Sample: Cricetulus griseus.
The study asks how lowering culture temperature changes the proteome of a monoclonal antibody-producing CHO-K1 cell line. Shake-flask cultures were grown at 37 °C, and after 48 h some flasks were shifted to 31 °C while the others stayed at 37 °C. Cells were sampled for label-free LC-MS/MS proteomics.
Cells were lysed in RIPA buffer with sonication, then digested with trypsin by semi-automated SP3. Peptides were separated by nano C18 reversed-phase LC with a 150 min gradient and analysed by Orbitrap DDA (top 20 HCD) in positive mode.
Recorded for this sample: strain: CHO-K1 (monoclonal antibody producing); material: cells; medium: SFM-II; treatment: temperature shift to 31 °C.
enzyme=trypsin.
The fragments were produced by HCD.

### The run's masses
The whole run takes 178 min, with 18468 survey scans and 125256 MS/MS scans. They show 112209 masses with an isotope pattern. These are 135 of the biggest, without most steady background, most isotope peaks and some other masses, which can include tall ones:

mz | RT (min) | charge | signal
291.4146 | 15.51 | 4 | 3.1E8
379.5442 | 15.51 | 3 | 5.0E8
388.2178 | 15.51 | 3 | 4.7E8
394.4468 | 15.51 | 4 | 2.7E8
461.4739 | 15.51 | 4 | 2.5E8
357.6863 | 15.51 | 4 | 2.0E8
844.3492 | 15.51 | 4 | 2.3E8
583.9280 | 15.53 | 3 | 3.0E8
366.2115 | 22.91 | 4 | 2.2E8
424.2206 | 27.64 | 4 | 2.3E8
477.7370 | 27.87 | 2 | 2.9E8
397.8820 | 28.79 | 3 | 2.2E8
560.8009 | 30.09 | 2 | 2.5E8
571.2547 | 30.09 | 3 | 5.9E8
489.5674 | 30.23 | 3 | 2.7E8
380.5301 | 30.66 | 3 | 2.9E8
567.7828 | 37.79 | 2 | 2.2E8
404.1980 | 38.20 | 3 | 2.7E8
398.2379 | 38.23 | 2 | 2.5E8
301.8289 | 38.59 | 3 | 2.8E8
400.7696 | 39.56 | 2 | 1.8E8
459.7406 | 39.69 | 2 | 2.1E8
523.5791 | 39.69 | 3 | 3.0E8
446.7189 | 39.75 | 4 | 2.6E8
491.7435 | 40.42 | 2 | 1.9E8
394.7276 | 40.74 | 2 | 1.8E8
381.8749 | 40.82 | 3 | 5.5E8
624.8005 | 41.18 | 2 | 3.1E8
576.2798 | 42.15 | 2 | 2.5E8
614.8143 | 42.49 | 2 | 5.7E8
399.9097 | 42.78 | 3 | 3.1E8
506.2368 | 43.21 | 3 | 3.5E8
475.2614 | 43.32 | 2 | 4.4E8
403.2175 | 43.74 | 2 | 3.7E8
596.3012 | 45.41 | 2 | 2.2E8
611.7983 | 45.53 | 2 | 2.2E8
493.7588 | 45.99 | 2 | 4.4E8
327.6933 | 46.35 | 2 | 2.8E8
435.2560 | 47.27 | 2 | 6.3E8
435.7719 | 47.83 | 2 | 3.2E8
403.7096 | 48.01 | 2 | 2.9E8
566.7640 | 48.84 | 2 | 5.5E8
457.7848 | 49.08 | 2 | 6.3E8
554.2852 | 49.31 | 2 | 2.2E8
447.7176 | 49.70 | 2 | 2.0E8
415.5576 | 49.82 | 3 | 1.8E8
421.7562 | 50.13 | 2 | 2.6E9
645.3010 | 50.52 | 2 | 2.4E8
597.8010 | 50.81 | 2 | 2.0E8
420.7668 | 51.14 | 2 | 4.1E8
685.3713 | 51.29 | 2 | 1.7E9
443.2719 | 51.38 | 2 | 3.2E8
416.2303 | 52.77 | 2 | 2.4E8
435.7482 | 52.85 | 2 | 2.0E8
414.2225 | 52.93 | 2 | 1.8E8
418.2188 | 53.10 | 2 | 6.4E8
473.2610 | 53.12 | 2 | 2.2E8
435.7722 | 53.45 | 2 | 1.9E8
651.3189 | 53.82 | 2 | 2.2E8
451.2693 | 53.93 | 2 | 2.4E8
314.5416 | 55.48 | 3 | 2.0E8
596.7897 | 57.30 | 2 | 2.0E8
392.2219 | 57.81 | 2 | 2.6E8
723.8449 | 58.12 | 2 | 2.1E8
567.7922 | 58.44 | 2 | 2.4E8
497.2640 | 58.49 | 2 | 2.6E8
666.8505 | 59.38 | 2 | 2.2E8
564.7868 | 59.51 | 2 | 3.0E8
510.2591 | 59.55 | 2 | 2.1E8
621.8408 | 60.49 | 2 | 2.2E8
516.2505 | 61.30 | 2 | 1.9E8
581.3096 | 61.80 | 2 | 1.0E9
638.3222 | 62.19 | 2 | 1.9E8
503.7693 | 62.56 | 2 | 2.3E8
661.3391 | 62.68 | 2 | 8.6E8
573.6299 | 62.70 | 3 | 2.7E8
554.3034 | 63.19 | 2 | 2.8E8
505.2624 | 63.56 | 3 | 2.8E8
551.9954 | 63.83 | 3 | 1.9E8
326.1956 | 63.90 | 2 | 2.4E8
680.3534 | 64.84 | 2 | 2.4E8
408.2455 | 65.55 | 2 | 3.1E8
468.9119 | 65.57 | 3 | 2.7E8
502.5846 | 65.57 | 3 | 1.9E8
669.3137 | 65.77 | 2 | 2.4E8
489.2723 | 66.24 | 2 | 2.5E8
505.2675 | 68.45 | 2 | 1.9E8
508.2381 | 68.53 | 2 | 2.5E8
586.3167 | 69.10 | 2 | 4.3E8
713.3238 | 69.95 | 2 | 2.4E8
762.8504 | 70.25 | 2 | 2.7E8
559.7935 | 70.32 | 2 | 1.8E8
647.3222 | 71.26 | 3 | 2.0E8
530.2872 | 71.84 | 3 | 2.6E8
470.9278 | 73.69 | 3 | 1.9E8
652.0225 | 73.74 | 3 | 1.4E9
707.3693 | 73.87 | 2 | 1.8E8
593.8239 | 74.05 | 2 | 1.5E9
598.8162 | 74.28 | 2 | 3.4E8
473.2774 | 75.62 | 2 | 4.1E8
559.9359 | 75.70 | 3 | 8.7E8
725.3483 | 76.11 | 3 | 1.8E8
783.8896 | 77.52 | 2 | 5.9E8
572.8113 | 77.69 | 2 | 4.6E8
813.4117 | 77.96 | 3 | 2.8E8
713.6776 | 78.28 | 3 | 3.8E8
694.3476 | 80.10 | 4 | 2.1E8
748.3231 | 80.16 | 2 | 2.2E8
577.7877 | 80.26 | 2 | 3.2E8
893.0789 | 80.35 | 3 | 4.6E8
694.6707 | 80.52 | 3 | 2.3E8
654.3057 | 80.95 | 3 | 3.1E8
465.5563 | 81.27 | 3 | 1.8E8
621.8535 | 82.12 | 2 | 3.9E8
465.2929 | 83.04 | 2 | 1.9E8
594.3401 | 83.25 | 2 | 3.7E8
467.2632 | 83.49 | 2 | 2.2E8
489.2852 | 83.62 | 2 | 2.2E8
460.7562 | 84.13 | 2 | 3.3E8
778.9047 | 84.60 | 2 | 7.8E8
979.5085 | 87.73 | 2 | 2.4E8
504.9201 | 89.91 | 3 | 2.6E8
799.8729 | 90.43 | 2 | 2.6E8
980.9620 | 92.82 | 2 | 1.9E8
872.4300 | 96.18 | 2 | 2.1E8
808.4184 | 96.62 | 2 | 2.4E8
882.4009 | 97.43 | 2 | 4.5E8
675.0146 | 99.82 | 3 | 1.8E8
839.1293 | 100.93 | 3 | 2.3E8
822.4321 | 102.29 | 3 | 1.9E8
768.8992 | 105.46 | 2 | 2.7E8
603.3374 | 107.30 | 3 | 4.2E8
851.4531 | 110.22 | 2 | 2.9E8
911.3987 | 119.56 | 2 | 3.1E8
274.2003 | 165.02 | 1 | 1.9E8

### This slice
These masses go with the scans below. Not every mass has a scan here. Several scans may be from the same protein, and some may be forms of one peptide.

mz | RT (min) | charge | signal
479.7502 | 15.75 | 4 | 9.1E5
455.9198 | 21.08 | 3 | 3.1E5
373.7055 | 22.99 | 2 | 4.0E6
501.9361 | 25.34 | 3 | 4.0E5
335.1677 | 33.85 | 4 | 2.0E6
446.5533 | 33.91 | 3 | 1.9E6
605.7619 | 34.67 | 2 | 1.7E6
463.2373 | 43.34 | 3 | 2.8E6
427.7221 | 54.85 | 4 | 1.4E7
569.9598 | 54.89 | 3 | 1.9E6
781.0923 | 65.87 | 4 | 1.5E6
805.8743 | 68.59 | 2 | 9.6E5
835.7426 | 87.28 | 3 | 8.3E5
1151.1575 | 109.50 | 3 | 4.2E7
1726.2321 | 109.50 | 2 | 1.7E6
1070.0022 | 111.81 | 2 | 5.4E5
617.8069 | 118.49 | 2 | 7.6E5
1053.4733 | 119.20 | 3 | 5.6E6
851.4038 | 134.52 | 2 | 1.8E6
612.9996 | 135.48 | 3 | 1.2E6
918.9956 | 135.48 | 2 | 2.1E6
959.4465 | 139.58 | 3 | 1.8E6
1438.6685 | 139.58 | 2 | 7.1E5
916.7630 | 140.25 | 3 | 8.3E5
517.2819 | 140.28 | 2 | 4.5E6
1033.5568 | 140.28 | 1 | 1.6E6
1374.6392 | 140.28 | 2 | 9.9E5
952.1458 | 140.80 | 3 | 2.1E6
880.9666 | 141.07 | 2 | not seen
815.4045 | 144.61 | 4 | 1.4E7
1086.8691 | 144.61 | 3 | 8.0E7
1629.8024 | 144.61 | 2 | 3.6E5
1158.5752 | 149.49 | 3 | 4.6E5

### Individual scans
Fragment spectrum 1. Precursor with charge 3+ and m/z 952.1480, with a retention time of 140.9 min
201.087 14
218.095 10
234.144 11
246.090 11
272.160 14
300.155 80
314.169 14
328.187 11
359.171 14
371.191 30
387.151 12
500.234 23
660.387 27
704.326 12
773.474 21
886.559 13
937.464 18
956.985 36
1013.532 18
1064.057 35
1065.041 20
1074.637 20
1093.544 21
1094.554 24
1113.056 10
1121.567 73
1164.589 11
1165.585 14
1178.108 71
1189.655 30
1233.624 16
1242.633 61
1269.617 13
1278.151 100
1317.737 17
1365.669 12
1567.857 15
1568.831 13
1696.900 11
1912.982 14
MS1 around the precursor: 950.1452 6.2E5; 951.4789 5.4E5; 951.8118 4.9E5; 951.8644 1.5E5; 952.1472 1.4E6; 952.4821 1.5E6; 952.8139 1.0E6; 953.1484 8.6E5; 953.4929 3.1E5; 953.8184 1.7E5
Annotation:
internal AE	201.087
a3	272.160
b3	300.155
internal IAE	314.169
b4	371.191
b5	500.234
y5	660.387
y6	773.474
y7	886.559
y16++	956.985
y17++	1013.532
y18++	1064.057
y9	1074.637
y19-NH3++	1113.056
y19++	1121.567
y20++	1178.108
y10	1189.655
y21-H2O++	1233.624
y21++	1242.633
y22-NH3++	1269.617
y22++	1278.151
y11	1317.737
y13	1567.857
y14	1696.900
y16	1912.982
Peptide: DAIAELDTLSEESYKDSTLIMQLLR
ID confidence: 0.99
Source protein: 14-3-3 protein epsilon (LOC100753603, A0A8C2LRM9)

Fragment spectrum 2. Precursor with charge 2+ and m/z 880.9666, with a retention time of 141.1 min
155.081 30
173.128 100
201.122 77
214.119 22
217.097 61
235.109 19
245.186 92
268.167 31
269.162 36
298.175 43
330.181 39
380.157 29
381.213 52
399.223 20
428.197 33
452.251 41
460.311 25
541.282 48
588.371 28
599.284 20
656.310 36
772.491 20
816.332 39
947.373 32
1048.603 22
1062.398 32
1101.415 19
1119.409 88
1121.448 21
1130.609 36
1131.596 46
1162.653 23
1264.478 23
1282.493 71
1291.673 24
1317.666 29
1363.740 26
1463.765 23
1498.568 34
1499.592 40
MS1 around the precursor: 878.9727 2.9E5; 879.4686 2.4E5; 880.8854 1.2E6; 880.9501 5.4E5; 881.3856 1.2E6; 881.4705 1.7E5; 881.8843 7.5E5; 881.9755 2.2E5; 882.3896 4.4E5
Annotation:
b3	298.175
b4-H2O	381.213
b4	399.223
b5-H2O	452.251
y4	460.311
y5	588.371
y7	772.491
y9	1048.603
y10	1162.653
y13	1463.765
Peptide: [Acetyl]-AALTAENFEALQSLLK
ID confidence: 0.90
Source protein: COMM domain-containing protein 9 (Commd9, A0A9J7G7B9)

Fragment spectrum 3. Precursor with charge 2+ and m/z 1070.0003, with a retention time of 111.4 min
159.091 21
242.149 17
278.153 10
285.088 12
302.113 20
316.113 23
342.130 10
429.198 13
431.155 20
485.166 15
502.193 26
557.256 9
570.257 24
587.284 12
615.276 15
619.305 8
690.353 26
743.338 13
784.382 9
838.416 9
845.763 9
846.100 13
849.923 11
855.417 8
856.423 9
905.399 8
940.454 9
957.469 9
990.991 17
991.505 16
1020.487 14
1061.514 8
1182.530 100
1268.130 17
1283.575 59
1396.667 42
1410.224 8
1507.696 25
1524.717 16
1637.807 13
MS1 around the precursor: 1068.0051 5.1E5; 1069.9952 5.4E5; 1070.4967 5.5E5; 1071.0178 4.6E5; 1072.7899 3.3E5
Annotation:
imm. W	159.091
internal LQ	242.149
y2	278.153
b2	302.113
internal DEA	316.113
internal DEAL	429.198
b3	431.155
b4	502.193
y4	570.257
a5	587.284
b5	615.276
b6	743.338
y6	784.382
b7-H2O	838.416
y7	855.417
b7	856.423
b8-NH3	940.454
b8	957.469
y10	1182.530
y11	1283.575
y12	1396.667
y13-NH3	1507.696
y13	1524.717
y14	1637.807
Peptide: WDEALQLTPDDATLYEMK
ID confidence: 0.99
Source protein: Tetratricopeptide repeat domain 33 (Ttc33, G3HHG9)

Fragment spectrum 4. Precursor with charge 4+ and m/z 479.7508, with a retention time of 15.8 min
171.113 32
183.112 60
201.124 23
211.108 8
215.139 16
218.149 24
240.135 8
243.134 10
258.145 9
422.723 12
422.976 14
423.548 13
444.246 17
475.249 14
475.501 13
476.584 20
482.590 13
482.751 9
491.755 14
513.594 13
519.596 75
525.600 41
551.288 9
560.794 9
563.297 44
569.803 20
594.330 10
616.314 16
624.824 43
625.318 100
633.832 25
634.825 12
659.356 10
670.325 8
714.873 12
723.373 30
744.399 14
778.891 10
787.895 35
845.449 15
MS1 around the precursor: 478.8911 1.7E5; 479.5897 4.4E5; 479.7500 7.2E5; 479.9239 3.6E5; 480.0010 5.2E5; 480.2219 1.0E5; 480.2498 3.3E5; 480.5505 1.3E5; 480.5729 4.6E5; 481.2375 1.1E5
Annotation:
a2	201.124
b2-H2O	211.108
y2	218.149
y14++++	422.723
y14++++ isotope	422.976
y4	444.246
prec-H2O++++	475.249
prec-NH3++++	475.501
y12+++	482.590
y13+++	525.600
y14+++	563.297
y10++	594.330
y12-NH3++	714.873
y12++	723.373
y13-H2O++	778.891
y13++	787.895
Peptide: EVIEEEKTKEEKPEAK
ID confidence: 0.90
Source protein: Histone deacetylase 1 (Hdac1, G3H942)

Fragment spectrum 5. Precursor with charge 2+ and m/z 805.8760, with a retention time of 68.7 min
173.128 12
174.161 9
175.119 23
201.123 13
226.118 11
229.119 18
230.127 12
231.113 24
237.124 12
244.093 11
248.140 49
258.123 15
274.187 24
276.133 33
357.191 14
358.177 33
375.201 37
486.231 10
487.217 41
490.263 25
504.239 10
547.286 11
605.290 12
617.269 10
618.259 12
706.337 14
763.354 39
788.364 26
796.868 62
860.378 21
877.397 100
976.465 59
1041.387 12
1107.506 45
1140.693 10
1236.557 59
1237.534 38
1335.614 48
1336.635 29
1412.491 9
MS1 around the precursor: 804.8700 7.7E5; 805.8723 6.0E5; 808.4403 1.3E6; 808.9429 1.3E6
Annotation:
y1	175.119
internal VE-CO	201.123
internal VE	229.119
a2	248.140
b2-H2O	258.123
y2	274.187
b2	276.133
b3-H2O	357.191
b3-NH3	358.177
b3	375.201
b4-H2O	486.231
b4-NH3	487.217
y4	490.263
b4	504.239
y5	605.290
b5-H2O	617.269
b5-NH3	618.259
y6	706.337
y7	763.354
prec-H2O++	796.868
y8-NH3	860.378
y8	877.397
y9	976.465
y10	1107.506
y11	1236.557
y12	1335.614
Peptide: QFVEMVNGTDSEVR
ID confidence: 0.99
Source protein: RAN binding protein 10 (Ranbp10, A0A8C2L904)

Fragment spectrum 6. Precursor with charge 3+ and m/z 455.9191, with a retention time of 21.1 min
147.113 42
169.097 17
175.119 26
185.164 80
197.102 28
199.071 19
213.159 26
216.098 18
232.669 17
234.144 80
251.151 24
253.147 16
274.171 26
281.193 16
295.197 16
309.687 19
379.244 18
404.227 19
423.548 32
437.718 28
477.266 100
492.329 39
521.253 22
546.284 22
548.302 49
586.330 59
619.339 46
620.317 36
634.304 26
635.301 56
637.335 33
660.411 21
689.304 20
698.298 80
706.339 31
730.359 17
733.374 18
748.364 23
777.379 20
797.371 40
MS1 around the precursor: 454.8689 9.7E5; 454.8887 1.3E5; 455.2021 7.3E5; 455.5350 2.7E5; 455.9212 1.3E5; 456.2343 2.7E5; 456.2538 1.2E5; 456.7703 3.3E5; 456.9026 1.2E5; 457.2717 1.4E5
Annotation:
y1	147.113
y2	234.144
b5++	295.197
b3	379.244
y9++	437.718
b4	492.329
y5	521.253
y12++	619.339
y6	635.301
b6	660.411
y7-NH3	689.304
y7	706.339
y8	777.379
Peptide: KHLIPAANTGESK
ID confidence: 0.99
Source protein: 14-3-3 protein epsilon (LOC100753603, A0A8C2LRM9)

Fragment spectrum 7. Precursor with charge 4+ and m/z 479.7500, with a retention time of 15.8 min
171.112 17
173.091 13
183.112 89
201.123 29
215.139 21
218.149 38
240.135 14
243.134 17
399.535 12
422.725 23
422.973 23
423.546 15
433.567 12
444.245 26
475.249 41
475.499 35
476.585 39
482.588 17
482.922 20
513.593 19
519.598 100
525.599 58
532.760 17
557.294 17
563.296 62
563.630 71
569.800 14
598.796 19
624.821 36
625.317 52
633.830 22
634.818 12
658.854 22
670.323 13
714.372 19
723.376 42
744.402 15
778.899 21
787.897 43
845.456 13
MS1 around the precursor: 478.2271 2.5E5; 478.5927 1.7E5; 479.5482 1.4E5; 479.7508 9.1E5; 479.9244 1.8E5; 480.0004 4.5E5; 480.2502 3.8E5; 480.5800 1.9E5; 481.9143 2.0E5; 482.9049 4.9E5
The same precursor as scan 4 and at about the same time. Shared peaks include scan 4's y2, y4, y12++, y12+++, y13++, y13+++, y14+++ and y14++++.
Annotation:
a2	201.123
y2	218.149
y14++++	422.725
y14++++ isotope	422.973
y4	444.245
prec-H2O++++	475.249
prec-NH3++++	475.499
y12+++	482.588
y12+++ isotope	482.922
y13+++	525.599
y14+++	563.296
y14+++ isotope	563.630
y11++	658.854
y12-H2O++	714.372
y12++	723.376
y13-H2O++	778.899
y13++	787.897
Peptide: EVIEEEKTKEEKPEAK
ID confidence: 0.90
Source protein: Histone deacetylase 1 (Hdac1, G3H942)

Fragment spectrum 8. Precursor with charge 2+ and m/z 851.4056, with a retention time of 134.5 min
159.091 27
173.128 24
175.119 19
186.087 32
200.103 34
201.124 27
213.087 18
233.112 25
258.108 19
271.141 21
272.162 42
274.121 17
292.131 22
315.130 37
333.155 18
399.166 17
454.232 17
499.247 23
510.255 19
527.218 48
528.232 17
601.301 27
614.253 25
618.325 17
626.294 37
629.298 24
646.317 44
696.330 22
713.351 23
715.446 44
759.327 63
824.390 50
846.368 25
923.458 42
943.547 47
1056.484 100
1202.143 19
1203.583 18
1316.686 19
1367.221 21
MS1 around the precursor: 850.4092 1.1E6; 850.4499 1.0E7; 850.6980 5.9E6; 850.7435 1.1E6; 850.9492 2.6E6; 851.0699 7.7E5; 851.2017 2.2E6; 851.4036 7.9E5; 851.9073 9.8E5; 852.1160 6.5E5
Annotation:
imm. W	159.091
b2	186.087
y2	233.112
b3	315.130
internal PDW	399.166
b5	499.247
internal PLSPD	510.255
a6	618.325
internal PDWQV	626.294
b6-NH3	629.298
b6	646.317
internal PLSPDW	696.330
y6	759.327
y7	846.368
y9	1056.484
y10	1203.583
Peptide: GQELAFPLSPDWQVD
ID confidence: 0.99
Source protein: Elongation factor 1-gamma (Eef1g, A0A9J7JHW4)

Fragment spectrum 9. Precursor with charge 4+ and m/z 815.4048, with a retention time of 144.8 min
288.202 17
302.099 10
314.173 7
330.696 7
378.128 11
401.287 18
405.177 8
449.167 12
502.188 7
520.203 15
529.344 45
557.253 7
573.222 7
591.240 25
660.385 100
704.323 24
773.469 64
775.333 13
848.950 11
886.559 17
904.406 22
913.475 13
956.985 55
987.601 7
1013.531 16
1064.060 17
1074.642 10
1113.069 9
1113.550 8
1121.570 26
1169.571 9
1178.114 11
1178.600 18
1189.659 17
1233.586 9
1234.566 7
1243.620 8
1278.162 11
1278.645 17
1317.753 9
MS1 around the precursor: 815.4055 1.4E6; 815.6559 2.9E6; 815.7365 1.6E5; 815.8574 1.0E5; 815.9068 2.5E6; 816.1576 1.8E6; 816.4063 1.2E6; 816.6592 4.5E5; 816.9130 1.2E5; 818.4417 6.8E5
Compared with scan 1, the neutral mass is about 404.17 Da heavier. Shared peaks include that scan's y10, y11, y16++, y17++, y18++, y19++, y20++ and y22++. Shifted by that mass: that scan's b3 to 704.323 (b7 here), b5 to 904.406 (b9 here).
Annotation:
y2	288.202
internal DDA	302.099
internal IAE	314.173
y5++	330.696
internal FDD	378.128
y3	401.287
b4	405.177
internal AFDD	449.167
b5-H2O	502.188
b5	520.203
y4	529.344
b6-H2O	573.222
b6	591.240
y5	660.385
b7	704.323
y6	773.469
y14++	848.950
y7	886.559
b9	904.406
y15++	913.475
y16++	956.985
y8	987.601
y17++	1013.531
y18++	1064.060
y9	1074.642
y19++	1121.570
y20++	1178.114
y10	1189.659
b23-H2O++	1234.566
y22++	1278.162
y11	1317.753
Peptide: AAFDDAIAELDTLSEESYKDSTLIMQLLR
ID confidence: 0.99
Source protein: 14-3-3 protein epsilon (LOC100753603, A0A8C2LRM9)

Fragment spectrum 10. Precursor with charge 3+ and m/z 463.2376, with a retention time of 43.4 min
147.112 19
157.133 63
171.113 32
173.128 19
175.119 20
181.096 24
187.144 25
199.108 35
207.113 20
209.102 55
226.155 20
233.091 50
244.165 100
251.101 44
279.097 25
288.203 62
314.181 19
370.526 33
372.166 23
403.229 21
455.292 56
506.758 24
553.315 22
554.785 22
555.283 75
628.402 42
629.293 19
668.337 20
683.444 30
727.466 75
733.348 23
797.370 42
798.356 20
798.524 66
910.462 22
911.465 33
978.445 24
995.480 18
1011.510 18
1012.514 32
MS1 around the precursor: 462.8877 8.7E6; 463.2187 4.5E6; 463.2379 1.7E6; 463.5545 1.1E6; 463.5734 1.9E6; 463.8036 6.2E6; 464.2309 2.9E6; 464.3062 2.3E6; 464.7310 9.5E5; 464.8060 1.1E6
Annotation:
a2	157.133
y1	175.119
y2	288.203
y3	403.229
y5-NH3	629.293
y6	733.348
y8-NH3	978.445
y8	995.480
Peptide: AIAHYVSNEDLR
ID confidence: 0.80
Source protein: Elongation factor 1-gamma (Eef1g, A0A9J7JHW4), if the peptide is right

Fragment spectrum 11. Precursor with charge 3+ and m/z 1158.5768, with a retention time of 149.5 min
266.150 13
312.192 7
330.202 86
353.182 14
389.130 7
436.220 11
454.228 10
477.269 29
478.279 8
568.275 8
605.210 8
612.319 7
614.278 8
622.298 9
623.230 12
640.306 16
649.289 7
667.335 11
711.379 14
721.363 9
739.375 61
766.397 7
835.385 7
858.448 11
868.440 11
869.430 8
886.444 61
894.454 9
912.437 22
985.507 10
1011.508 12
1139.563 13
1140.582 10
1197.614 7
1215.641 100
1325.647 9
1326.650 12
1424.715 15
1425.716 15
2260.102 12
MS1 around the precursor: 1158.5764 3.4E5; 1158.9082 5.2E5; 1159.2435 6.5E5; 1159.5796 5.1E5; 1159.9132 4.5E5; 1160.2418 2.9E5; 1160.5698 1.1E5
Annotation:
internal PPA	266.150
y3-H2O	312.192
y3	330.202
internal PPAS	353.182
internal ADSD	389.130
internal PPAST	454.228
y4	477.269
internal PEAAAQ	568.275
b7	614.278
internal PPASTW	640.306
b10	912.437
b11	1011.508
b12	1139.563
y11	1215.641
b13	1325.647
b13 isotope	1326.650
b14	1424.715
b14 isotope	1425.716
Peptide: GSTPEAAAQVVQWVSFADSDIVPPASTWVFPTL
ID confidence: 0.90
Source protein: Elongation factor 1-gamma (Eef1g, A0A9J7JHW4)

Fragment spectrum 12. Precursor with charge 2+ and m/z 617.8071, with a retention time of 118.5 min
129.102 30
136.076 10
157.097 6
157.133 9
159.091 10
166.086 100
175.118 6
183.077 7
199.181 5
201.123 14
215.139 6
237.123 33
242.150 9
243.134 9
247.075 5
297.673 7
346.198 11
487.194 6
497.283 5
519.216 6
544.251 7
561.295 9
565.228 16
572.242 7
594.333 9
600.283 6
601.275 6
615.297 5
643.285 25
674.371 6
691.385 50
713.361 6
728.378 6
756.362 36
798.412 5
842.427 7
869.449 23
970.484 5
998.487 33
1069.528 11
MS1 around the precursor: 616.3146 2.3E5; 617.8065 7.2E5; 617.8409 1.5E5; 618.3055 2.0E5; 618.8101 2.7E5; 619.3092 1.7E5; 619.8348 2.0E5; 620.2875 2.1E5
Annotation:
a2	129.102
imm. Y	136.076
b2	157.097
y1	166.086
internal LE-CO	215.139
y2	237.123
internal LE	243.134
internal DYHA	487.194
a5	544.251
b5	572.242
b6	643.285
b7	756.362
b8	869.449
b9	998.487
b10	1069.528
Peptide: GVDYHALLEAF
ID confidence: 0.99
Source protein: Deoxyhypusine synthase (Dhps, G3HCV7)

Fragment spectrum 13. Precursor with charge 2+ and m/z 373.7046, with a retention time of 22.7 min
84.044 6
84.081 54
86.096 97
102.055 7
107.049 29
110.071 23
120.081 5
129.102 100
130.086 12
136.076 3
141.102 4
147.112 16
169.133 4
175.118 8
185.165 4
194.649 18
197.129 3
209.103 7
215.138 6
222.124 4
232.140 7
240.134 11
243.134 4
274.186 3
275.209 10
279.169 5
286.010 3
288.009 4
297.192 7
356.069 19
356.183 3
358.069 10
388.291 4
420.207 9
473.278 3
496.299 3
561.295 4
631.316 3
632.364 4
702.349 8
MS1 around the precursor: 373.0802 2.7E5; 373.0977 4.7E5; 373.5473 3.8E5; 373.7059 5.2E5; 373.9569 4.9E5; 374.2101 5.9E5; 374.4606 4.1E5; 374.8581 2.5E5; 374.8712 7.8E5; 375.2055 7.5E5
Annotation:
imm. E-H2O	84.044
imm. K-NH3	84.081
imm. L/I	86.096
imm. E	102.055
y1-H2O	129.102
y1-NH3	130.086
y1	147.112
y3	388.291
y5	632.364
Peptide: GGEDKLK
ID confidence: 0.30
Source protein: 14-3-3 protein epsilon (LOC100753603, A0A8C2LRM9), if the peptide is right

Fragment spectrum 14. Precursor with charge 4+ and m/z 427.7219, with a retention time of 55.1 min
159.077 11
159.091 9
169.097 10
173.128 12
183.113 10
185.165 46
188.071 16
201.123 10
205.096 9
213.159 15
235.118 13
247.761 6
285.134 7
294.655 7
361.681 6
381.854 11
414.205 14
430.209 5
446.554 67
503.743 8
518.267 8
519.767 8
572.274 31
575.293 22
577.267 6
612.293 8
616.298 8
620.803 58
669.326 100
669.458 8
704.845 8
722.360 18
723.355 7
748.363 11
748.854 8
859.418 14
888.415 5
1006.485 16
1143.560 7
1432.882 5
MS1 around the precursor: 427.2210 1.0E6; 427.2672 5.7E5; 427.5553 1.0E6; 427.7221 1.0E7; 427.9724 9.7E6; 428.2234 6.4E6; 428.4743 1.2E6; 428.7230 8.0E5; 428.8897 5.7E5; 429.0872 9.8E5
Annotation:
internal SA	159.077
internal AP	169.097
internal LS-CO	173.128
internal LS-H2O	183.113
a2	185.165
internal LS	201.123
internal FG	205.096
b2	213.159
internal PH	235.118
internal HF	285.134
y6++	361.681
y9+++	381.854
y10+++	414.205
y7++	430.209
y11+++	446.554
y8++	503.743
y4	518.267
y9++	572.274
y5	575.293
y10-NH3++	612.293
internal PPHFH	616.298
y10++	620.803
y11++	669.326
y12++	704.845
y6	722.360
y13++	748.363
y7	859.418
y8	1006.485
y9	1143.560
Peptide: VLSAPPHFHFGQTNR
ID confidence: 0.99
Source protein: Elongation factor 1-gamma (Eef1g, A0A9J7JHW4)

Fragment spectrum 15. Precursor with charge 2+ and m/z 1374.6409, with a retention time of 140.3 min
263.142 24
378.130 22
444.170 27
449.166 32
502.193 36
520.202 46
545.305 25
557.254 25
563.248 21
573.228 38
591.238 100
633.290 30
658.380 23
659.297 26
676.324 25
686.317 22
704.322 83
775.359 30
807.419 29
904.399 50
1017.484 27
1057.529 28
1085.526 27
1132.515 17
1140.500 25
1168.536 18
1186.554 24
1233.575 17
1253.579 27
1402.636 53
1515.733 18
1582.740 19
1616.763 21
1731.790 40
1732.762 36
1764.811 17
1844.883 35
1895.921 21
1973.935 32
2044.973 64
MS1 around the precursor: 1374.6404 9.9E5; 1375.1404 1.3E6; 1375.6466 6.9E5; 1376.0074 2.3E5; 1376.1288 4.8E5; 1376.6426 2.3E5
Compared with scan 9, this peptide measures about 510.32 Da lighter. Recurring here: that scan's b5, b6, b7 and b9. Moved by the same mass: that scan's y6 to 263.142 (y2 here), y11 to 807.419 (y7 here).
Annotation:
y2	263.142
internal FDD	378.130
internal AFDD	449.166
b5-H2O	502.193
b5	520.202
a6	563.248
b6-H2O	573.228
b6	591.238
a7	676.324
b7-H2O	686.317
b7	704.322
b8	775.359
y7	807.419
b9	904.399
b10	1017.484
y9	1057.529
b11	1132.515
y10-H2O	1168.536
y10	1186.554
b12	1233.575
y12	1402.636
y13	1515.733
y14	1616.763
y15	1731.790
y16	1844.883
y17	1973.935
y18	2044.973
Peptide: AAFDDAIAELDTLSEESYKDSTLIM
ID confidence: 0.99
Source protein: 14-3-3 protein epsilon (LOC100753603, A0A8C2LRM9)

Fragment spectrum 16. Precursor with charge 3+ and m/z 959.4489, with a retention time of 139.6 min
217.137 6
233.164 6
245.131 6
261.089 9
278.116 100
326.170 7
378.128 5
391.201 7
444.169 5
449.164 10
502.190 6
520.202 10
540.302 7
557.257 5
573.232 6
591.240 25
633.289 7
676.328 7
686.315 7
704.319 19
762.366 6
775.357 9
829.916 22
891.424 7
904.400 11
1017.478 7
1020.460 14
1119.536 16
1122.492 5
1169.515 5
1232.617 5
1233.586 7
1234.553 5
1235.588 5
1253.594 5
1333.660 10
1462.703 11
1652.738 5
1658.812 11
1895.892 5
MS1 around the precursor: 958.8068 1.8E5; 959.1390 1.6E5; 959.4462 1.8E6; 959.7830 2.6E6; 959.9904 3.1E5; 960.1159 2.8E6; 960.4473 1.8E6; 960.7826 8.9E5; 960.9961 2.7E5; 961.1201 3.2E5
Relative to scan 15, the neutral mass is about 128.06 Da heavier. Shared peaks include scan 15's b5, b6, b7, b8, b9 and b10. Shifted by that mass: scan 15's y2 to 391.201 (y3 here).
Annotation:
internal IM-CO	217.137
internal IM	245.131
y2-NH3	261.089
y2	278.116
internal FDD	378.128
y3	391.201
internal AFDD	449.164
b5-H2O	502.190
b5	520.202
b6-H2O	573.232
b6	591.240
a7	676.328
b7-H2O	686.315
b7	704.319
b8	775.357
b9	904.400
b10	1017.478
b23-H2O++	1234.553
Peptide: AAFDDAIAELDTLSEESYKDSTLIMQ
ID confidence: 0.90
Source protein: 14-3-3 protein epsilon (LOC100753603, A0A8C2LRM9)

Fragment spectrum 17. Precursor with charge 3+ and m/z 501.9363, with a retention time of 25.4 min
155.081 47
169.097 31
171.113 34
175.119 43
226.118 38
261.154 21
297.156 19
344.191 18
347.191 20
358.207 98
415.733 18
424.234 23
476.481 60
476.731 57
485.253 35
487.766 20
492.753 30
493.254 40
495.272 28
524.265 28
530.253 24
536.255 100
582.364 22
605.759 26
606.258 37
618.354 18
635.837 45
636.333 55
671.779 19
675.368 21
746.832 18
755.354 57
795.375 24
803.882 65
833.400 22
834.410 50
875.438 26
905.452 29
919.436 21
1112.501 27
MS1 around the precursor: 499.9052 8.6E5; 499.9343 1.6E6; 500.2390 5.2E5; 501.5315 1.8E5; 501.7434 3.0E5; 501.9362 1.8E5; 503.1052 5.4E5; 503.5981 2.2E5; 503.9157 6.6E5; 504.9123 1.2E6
Annotation:
b3	344.191
y3	347.191
y10++	524.265
y6	618.354
y12-H2O++	635.837
y12-NH3++	636.333
y7	675.368
y9	919.436
Peptide: SKQLKDEGASLAEK
ID confidence: 0.90
Source protein: Tetratricopeptide repeat domain 33 (Ttc33, G3HHG9)

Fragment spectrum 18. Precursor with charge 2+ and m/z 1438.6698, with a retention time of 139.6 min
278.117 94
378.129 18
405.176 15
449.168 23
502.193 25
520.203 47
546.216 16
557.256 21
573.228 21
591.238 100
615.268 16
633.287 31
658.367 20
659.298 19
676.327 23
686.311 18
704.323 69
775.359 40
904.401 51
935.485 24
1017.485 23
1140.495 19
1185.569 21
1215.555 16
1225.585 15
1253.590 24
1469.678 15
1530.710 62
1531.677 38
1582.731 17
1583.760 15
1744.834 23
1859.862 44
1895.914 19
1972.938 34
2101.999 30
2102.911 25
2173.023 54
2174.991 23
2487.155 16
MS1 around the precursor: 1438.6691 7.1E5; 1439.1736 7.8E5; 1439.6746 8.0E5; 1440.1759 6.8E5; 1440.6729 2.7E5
Same neutral mass as scan 16, in a different charge state and at about the same time. Recurring here: that scan's b5, b6, b7, b8, b9, b10 and y2.
Annotation:
y2	278.117
internal FDD	378.129
b4	405.176
internal AFDD	449.168
b5-H2O	502.193
b5	520.203
b6-H2O	573.228
b6	591.238
a7	676.327
b7-H2O	686.311
b7	704.323
b8	775.359
b9	904.401
y8	935.485
b10	1017.485
y10	1185.569
b12-H2O	1215.555
y13	1530.710
y15	1744.834
y16	1859.862
y17	1972.938
y18	2101.999
y19	2173.023
Peptide: AAFDDAIAELDTLSEESYKDSTLIMQ
ID confidence: 0.90
Source protein: 14-3-3 protein epsilon (LOC100753603, A0A8C2LRM9)

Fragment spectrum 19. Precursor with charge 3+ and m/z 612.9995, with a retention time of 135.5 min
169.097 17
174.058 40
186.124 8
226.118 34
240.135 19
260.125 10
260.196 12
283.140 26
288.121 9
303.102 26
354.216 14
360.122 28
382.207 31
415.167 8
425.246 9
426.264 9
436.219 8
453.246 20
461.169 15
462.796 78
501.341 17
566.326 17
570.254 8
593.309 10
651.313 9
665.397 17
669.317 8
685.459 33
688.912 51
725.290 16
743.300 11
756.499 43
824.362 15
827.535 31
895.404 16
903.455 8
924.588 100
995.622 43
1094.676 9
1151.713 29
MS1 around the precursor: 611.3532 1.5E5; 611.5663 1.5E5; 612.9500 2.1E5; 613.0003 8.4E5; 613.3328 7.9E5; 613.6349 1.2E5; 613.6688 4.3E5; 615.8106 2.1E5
Annotation:
internal AP	169.097
b1	174.058
internal PQ	226.118
internal APA	240.135
y2	260.196
internal PQG	283.140
b2	303.102
b3	360.122
internal PQGV	382.207
internal PQGVA	453.246
b4	461.169
y10++	462.796
y5	501.341
y7	685.459
y15++	688.912
b7-H2O	725.290
b7	743.300
y8	756.499
b8-H2O	824.362
y9	827.535
b9-H2O	895.404
y10	924.588
y11	995.622
y13	1151.713
Peptide: [Acetyl]-MEGTPQGVAPAAALAAVLK
ID confidence: 0.99
Source protein: Deoxyhypusine synthase (Dhps, G3HCV7)

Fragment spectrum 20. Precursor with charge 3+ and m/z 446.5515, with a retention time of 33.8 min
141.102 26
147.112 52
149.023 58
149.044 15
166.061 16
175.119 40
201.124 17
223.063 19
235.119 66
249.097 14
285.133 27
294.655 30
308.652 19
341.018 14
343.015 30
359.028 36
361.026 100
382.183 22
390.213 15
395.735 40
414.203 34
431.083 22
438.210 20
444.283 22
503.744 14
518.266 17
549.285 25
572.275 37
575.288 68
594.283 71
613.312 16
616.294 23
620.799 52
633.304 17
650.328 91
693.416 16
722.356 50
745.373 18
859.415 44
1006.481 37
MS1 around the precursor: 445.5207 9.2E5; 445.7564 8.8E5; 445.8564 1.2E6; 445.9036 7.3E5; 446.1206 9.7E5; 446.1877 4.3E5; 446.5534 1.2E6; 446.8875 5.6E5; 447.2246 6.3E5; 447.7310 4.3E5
Against scan 14, the neutral mass is about 370.23 Da lighter. Shared peaks include that scan's y5, y6, y7, y8, y8++, y9++, y10++ and y10+++.
Annotation:
y1	175.119
b5++	308.652
b6++	382.183
y3	390.213
y10+++	414.203
y8++	503.744
y4	518.266
y9++	572.275
y5	575.288
b5	616.294
y10++	620.799
y6	722.356
y7	859.415
y8	1006.481
Peptide: PPHFHFGQTNR
ID confidence: 0.99
Source protein: Elongation factor 1-gamma (Eef1g, A0A9J7JHW4)

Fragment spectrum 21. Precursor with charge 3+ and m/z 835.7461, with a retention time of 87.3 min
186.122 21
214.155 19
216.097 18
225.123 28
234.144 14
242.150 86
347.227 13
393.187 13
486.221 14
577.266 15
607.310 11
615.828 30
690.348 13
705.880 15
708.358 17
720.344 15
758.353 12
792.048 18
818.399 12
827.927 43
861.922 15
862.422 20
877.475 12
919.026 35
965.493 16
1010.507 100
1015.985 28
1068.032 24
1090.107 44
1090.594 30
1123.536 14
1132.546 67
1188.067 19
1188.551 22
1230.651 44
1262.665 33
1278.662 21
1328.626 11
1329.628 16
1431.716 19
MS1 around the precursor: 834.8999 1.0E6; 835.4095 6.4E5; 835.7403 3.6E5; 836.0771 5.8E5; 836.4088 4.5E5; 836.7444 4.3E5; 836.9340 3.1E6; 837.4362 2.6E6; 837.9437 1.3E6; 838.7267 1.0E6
Annotation:
a2	214.155
b2-NH3	225.123
y2	234.144
b2	242.150
y3	347.227
b4	486.221
y5	607.310
y6-H2O	690.348
y6	708.358
y16++	861.922
y16++ isotope	862.422
y9	965.493
y19++	1010.507
y21-H2O++	1123.536
y21++	1132.546
y22-NH3++	1188.067
y12	1262.665
Peptide: IQEDPSLC[Carbamidomethyl]GDKPSISAVTMELSK
ID confidence: 0.90
Source protein: COMM domain-containing protein 9 (Commd9, A0A9J7G7B9)

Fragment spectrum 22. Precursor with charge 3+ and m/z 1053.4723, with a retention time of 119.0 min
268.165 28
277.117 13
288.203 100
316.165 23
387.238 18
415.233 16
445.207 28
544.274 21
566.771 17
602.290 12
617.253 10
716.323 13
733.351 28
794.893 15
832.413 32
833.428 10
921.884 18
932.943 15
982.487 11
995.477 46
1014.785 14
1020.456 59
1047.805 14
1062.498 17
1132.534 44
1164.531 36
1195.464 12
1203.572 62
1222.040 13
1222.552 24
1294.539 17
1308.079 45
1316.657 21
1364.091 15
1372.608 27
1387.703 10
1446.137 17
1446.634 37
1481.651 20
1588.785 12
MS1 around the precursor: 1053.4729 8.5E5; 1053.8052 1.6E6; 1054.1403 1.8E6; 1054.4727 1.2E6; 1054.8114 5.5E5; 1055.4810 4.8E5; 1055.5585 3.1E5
Annotation:
b3	268.165
internal FE	277.117
y2	288.203
internal PAF	316.165
a4	387.238
b4	415.233
internal PAFE	445.207
b5	544.274
y9++	566.771
y10++	602.290
internal PAFEGD	617.253
b7	716.323
y6	733.351
y14++	794.893
y7	832.413
y16++	932.943
y17++	982.487
y8	995.477
y27+++	1020.456
prec-NH3+++	1047.805
y18++	1062.498
y9	1132.534
y20++	1164.531
b11	1195.464
y10	1203.572
y21++	1222.040
y21++ isotope	1222.552
b12	1294.539
y23++	1308.079
y11	1316.657
y24-NH3++	1364.091
y24++	1372.608
y12	1387.703
y25++	1446.137
y25++ isotope	1446.634
y26++	1481.651
y14	1588.785
Peptide: VPAFEGDDGFC[Carbamidomethyl]VFESNAIAHYVSNEDLR
ID confidence: 0.98
Source protein: Elongation factor 1-gamma (Eef1g, A0A9J7JHW4)

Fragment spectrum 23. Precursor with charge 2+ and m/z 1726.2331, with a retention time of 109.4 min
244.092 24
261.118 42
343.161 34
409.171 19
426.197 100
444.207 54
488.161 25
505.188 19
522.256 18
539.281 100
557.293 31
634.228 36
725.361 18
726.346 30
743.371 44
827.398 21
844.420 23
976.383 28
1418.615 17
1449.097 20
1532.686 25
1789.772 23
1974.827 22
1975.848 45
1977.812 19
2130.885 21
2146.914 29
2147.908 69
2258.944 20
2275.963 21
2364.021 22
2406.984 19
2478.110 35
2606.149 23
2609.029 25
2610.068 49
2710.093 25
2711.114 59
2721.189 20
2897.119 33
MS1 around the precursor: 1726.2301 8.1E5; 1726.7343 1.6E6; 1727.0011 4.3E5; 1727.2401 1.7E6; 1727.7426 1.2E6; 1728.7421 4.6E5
Annotation:
y2-NH3	244.092
y2	261.118
b3	343.161
b4-H2O	426.197
b4	444.207
y4-NH3	488.161
y4	505.188
b5-H2O	539.281
b5	557.293
y5	634.228
b6-H2O	725.361
b6-NH3	726.346
b6	743.371
b7-NH3	827.398
b7	844.420
y8	976.383
y17	1974.827
y19	2146.914
y19 isotope	2147.908
Peptide: DNLTLWTSDMQGDGEEQNKEALQDVEDENQ
ID confidence: 0.90
Source protein: 14-3-3 protein epsilon (LOC100753603, A0A8C2LRM9)

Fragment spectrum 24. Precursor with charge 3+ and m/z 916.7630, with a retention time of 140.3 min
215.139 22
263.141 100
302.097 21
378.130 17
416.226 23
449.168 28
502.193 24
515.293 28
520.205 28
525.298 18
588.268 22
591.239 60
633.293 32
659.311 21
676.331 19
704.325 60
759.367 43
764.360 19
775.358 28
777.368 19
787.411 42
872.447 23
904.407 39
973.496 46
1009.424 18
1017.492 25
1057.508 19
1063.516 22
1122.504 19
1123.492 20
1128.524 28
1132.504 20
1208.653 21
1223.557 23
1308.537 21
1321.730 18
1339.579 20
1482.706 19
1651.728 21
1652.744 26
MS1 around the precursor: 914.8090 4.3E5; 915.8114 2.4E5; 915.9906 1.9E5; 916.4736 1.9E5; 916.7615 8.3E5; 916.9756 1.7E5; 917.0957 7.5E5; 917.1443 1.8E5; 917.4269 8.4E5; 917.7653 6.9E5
Same neutral mass as scan 15, at another charge and at about the same time. Shared peaks include that scan's b6, b7, b8, b9, b10, b11, y2 and y9.
Annotation:
y2	263.141
internal DDA	302.097
internal FDD	378.130
internal AFDD	449.168
b5-H2O	502.193
b5	520.205
b6	591.239
a7	676.331
b7	704.325
b8	775.358
b9	904.407
b10	1017.492
y9	1057.508
b11	1132.504
Peptide: AAFDDAIAELDTLSEESYKDSTLIM
ID confidence: 0.90
Source protein: 14-3-3 protein epsilon (LOC100753603, A0A8C2LRM9)

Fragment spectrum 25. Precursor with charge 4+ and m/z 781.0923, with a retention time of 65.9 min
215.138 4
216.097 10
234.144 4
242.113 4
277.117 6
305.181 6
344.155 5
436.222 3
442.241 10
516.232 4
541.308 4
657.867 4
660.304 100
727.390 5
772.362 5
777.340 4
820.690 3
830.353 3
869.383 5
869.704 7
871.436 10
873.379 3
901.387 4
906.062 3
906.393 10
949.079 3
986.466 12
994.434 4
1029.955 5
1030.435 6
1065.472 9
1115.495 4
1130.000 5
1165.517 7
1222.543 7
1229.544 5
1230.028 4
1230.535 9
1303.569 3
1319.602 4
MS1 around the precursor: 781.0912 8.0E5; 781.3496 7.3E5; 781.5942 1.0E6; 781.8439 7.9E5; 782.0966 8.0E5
Annotation:
y2	234.144
b3-H2O	242.113
y3	305.181
internal SQQ	344.155
y8++	436.222
y4	442.241
b5	516.232
y5	541.308
y6	727.390
y22+++	777.340
y24+++	869.383
y8	871.436
b17-H2O++	873.379
y9	986.466
y18++	994.434
y19++	1029.955
y20++	1065.472
y10	1115.495
y21++	1130.000
y22++	1165.517
y11	1229.544
y23++	1230.028
y23++ isotope	1230.535
y24++	1303.569
Peptide: ATSQQFEAEAADEKDAAENEDGSWVHASK
ID confidence: 0.99
Source protein: Tetratricopeptide repeat domain 33 (Ttc33, G3HHG9)

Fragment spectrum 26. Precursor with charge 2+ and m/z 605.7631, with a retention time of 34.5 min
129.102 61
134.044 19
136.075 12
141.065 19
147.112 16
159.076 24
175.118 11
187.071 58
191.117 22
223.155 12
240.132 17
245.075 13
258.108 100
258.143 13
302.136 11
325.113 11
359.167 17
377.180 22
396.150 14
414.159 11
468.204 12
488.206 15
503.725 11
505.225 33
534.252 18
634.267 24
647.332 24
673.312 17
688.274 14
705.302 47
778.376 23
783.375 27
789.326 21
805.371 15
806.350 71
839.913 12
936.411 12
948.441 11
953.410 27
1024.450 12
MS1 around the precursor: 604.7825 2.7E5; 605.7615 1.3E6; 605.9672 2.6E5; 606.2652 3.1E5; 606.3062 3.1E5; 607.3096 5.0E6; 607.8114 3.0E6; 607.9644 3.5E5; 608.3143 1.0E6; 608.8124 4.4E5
Annotation:
y1	134.044
a2	159.076
b2	187.071
internal EK-H2O	240.132
y2-H2O	245.075
b3	258.108
internal EK	258.143
internal TAE	302.136
y8-H2O++	468.204
b5-H2O	488.206
y9-H2O++	503.725
y4	505.225
y5	634.267
y6-NH3	688.274
y6	705.302
y7-NH3	789.326
y7	806.350
b9	948.441
y8	953.410
y9	1024.450
Peptide: ADAFTAEKNED
ID confidence: 0.99
Source protein: Deoxyhypusine synthase (Dhps, G3HCV7)

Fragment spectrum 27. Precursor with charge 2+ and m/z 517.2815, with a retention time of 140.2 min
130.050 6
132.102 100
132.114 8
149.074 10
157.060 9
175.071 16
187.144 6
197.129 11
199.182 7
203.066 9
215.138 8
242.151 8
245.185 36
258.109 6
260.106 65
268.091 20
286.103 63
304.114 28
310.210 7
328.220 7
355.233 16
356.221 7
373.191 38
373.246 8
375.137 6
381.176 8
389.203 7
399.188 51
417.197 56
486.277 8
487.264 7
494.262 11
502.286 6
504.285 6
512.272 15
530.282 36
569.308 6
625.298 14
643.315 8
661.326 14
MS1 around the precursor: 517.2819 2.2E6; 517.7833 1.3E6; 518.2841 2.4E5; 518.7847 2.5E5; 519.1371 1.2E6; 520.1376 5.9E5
Annotation:
y1	132.102
a2	175.071
internal TL-CO	187.144
internal TL-H2O	197.129
b2	203.066
internal TL	215.138
internal QL	242.151
y2	245.185
internal MQ	260.106
b3-H2O	286.103
b3	304.114
y3-H2O	355.233
y3-NH3	356.221
internal IMQ	373.191
y3	373.246
a4	389.203
b4-H2O	399.188
b4	417.197
y4-H2O	486.277
y4-NH3	487.264
a5	502.286
y4	504.285
b5-H2O	512.272
b5	530.282
b6-H2O	643.315
b6	661.326
Peptide: DSTLIMQLL
ID confidence: 0.99
Source protein: 14-3-3 protein epsilon (LOC100753603, A0A8C2LRM9)

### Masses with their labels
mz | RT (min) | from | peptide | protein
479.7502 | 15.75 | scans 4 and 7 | EVIEEEKTKEEKPEAK | Hdac1
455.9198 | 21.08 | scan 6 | KHLIPAANTGESK | 14-3-3 protein epsilon (A0A8C2LRM9)
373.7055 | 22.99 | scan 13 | GGEDKLK (only a guess) | 14-3-3 protein epsilon (A0A8C2LRM9), if the peptide is right
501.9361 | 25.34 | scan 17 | SKQLKDEGASLAEK | Ttc33
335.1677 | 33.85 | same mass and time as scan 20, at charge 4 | PPHFHFGQTNR | Eef1g
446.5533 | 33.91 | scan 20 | PPHFHFGQTNR | Eef1g
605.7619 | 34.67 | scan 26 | ADAFTAEKNED | Dhps
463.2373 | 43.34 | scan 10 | AIAHYVSNEDLR (uncertain) | Eef1g, if the peptide is right
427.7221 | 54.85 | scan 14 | VLSAPPHFHFGQTNR | Eef1g
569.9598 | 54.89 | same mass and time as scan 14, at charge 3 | VLSAPPHFHFGQTNR | Eef1g
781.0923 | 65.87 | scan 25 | ATSQQFEAEAADEKDAAENEDGSWVHASK | Ttc33
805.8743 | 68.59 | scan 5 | QFVEMVNGTDSEVR | Ranbp10
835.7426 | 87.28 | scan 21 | IQEDPSLC[Carbamidomethyl]GDKPSISAVTMELSK | Commd9
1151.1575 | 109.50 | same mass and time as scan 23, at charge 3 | DNLTLWTSDMQGDGEEQNKEALQDVEDENQ | 14-3-3 protein epsilon (A0A8C2LRM9)
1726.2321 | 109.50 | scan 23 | DNLTLWTSDMQGDGEEQNKEALQDVEDENQ | 14-3-3 protein epsilon (A0A8C2LRM9)
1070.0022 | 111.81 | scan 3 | WDEALQLTPDDATLYEMK | Ttc33
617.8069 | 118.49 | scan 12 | GVDYHALLEAF | Dhps
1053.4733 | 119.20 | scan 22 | VPAFEGDDGFC[Carbamidomethyl]VFESNAIAHYVSNEDLR | Eef1g
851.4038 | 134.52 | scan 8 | GQELAFPLSPDWQVD | Eef1g
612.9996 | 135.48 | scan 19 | [Acetyl]-MEGTPQGVAPAAALAAVLK | Dhps
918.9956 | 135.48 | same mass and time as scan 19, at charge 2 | [Acetyl]-MEGTPQGVAPAAALAAVLK | Dhps
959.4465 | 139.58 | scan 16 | AAFDDAIAELDTLSEESYKDSTLIMQ | 14-3-3 protein epsilon (A0A8C2LRM9)
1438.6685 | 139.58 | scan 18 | AAFDDAIAELDTLSEESYKDSTLIMQ | 14-3-3 protein epsilon (A0A8C2LRM9)
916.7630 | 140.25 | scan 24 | AAFDDAIAELDTLSEESYKDSTLIM | 14-3-3 protein epsilon (A0A8C2LRM9)
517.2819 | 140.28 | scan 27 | DSTLIMQLL | 14-3-3 protein epsilon (A0A8C2LRM9)
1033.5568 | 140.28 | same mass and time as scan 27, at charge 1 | DSTLIMQLL | 14-3-3 protein epsilon (A0A8C2LRM9)
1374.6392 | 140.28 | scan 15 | AAFDDAIAELDTLSEESYKDSTLIM | 14-3-3 protein epsilon (A0A8C2LRM9)
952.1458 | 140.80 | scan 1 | DAIAELDTLSEESYKDSTLIMQLLR | 14-3-3 protein epsilon (A0A8C2LRM9)
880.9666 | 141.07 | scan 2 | [Acetyl]-AALTAENFEALQSLLK | Commd9
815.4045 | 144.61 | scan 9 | AAFDDAIAELDTLSEESYKDSTLIMQLLR | 14-3-3 protein epsilon (A0A8C2LRM9)
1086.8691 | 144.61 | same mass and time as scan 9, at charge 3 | AAFDDAIAELDTLSEESYKDSTLIMQLLR | 14-3-3 protein epsilon (A0A8C2LRM9)
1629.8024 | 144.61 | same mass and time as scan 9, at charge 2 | AAFDDAIAELDTLSEESYKDSTLIMQLLR | 14-3-3 protein epsilon (A0A8C2LRM9)
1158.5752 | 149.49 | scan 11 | GSTPEAAAQVVQWVSFADSDIVPPASTWVFPTL | Eef1g

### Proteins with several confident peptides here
- Scans 1, 6, 9, 15, 16, 18, 23, 24 and 27: 7 peptides of 14-3-3 protein epsilon (LOC100753603, A0A8C2LRM9). These scans cover residues 106-118 and 197-255 of its 255 residues. Scan 13 may belong here too.
- Scans 2 and 21: 2 peptides of COMM domain-containing protein 9 (Commd9, A0A9J7G7B9). These scans cover residues 23-38 and 174-196 of its 219 residues.
- Scans 3, 17 and 25: 3 peptides of Tetratricopeptide repeat domain 33 (Ttc33, G3HHG9). These scans cover residues 17-45, 59-72 and 82-99 of its 262 residues.
- Scans 8, 11, 14, 20 and 22: 5 peptides of Elongation factor 1-gamma (Eef1g, A0A9J7JHW4). These scans cover residues 31-45, 58-118 and 379-393 of its 437 residues. Scan 10 may belong here too.
- Scans 12, 19 and 26: 3 peptides of Deoxyhypusine synthase (Dhps, G3HCV7). These scans cover residues 1-19, 39-49 and 359-369 of its 369 residues.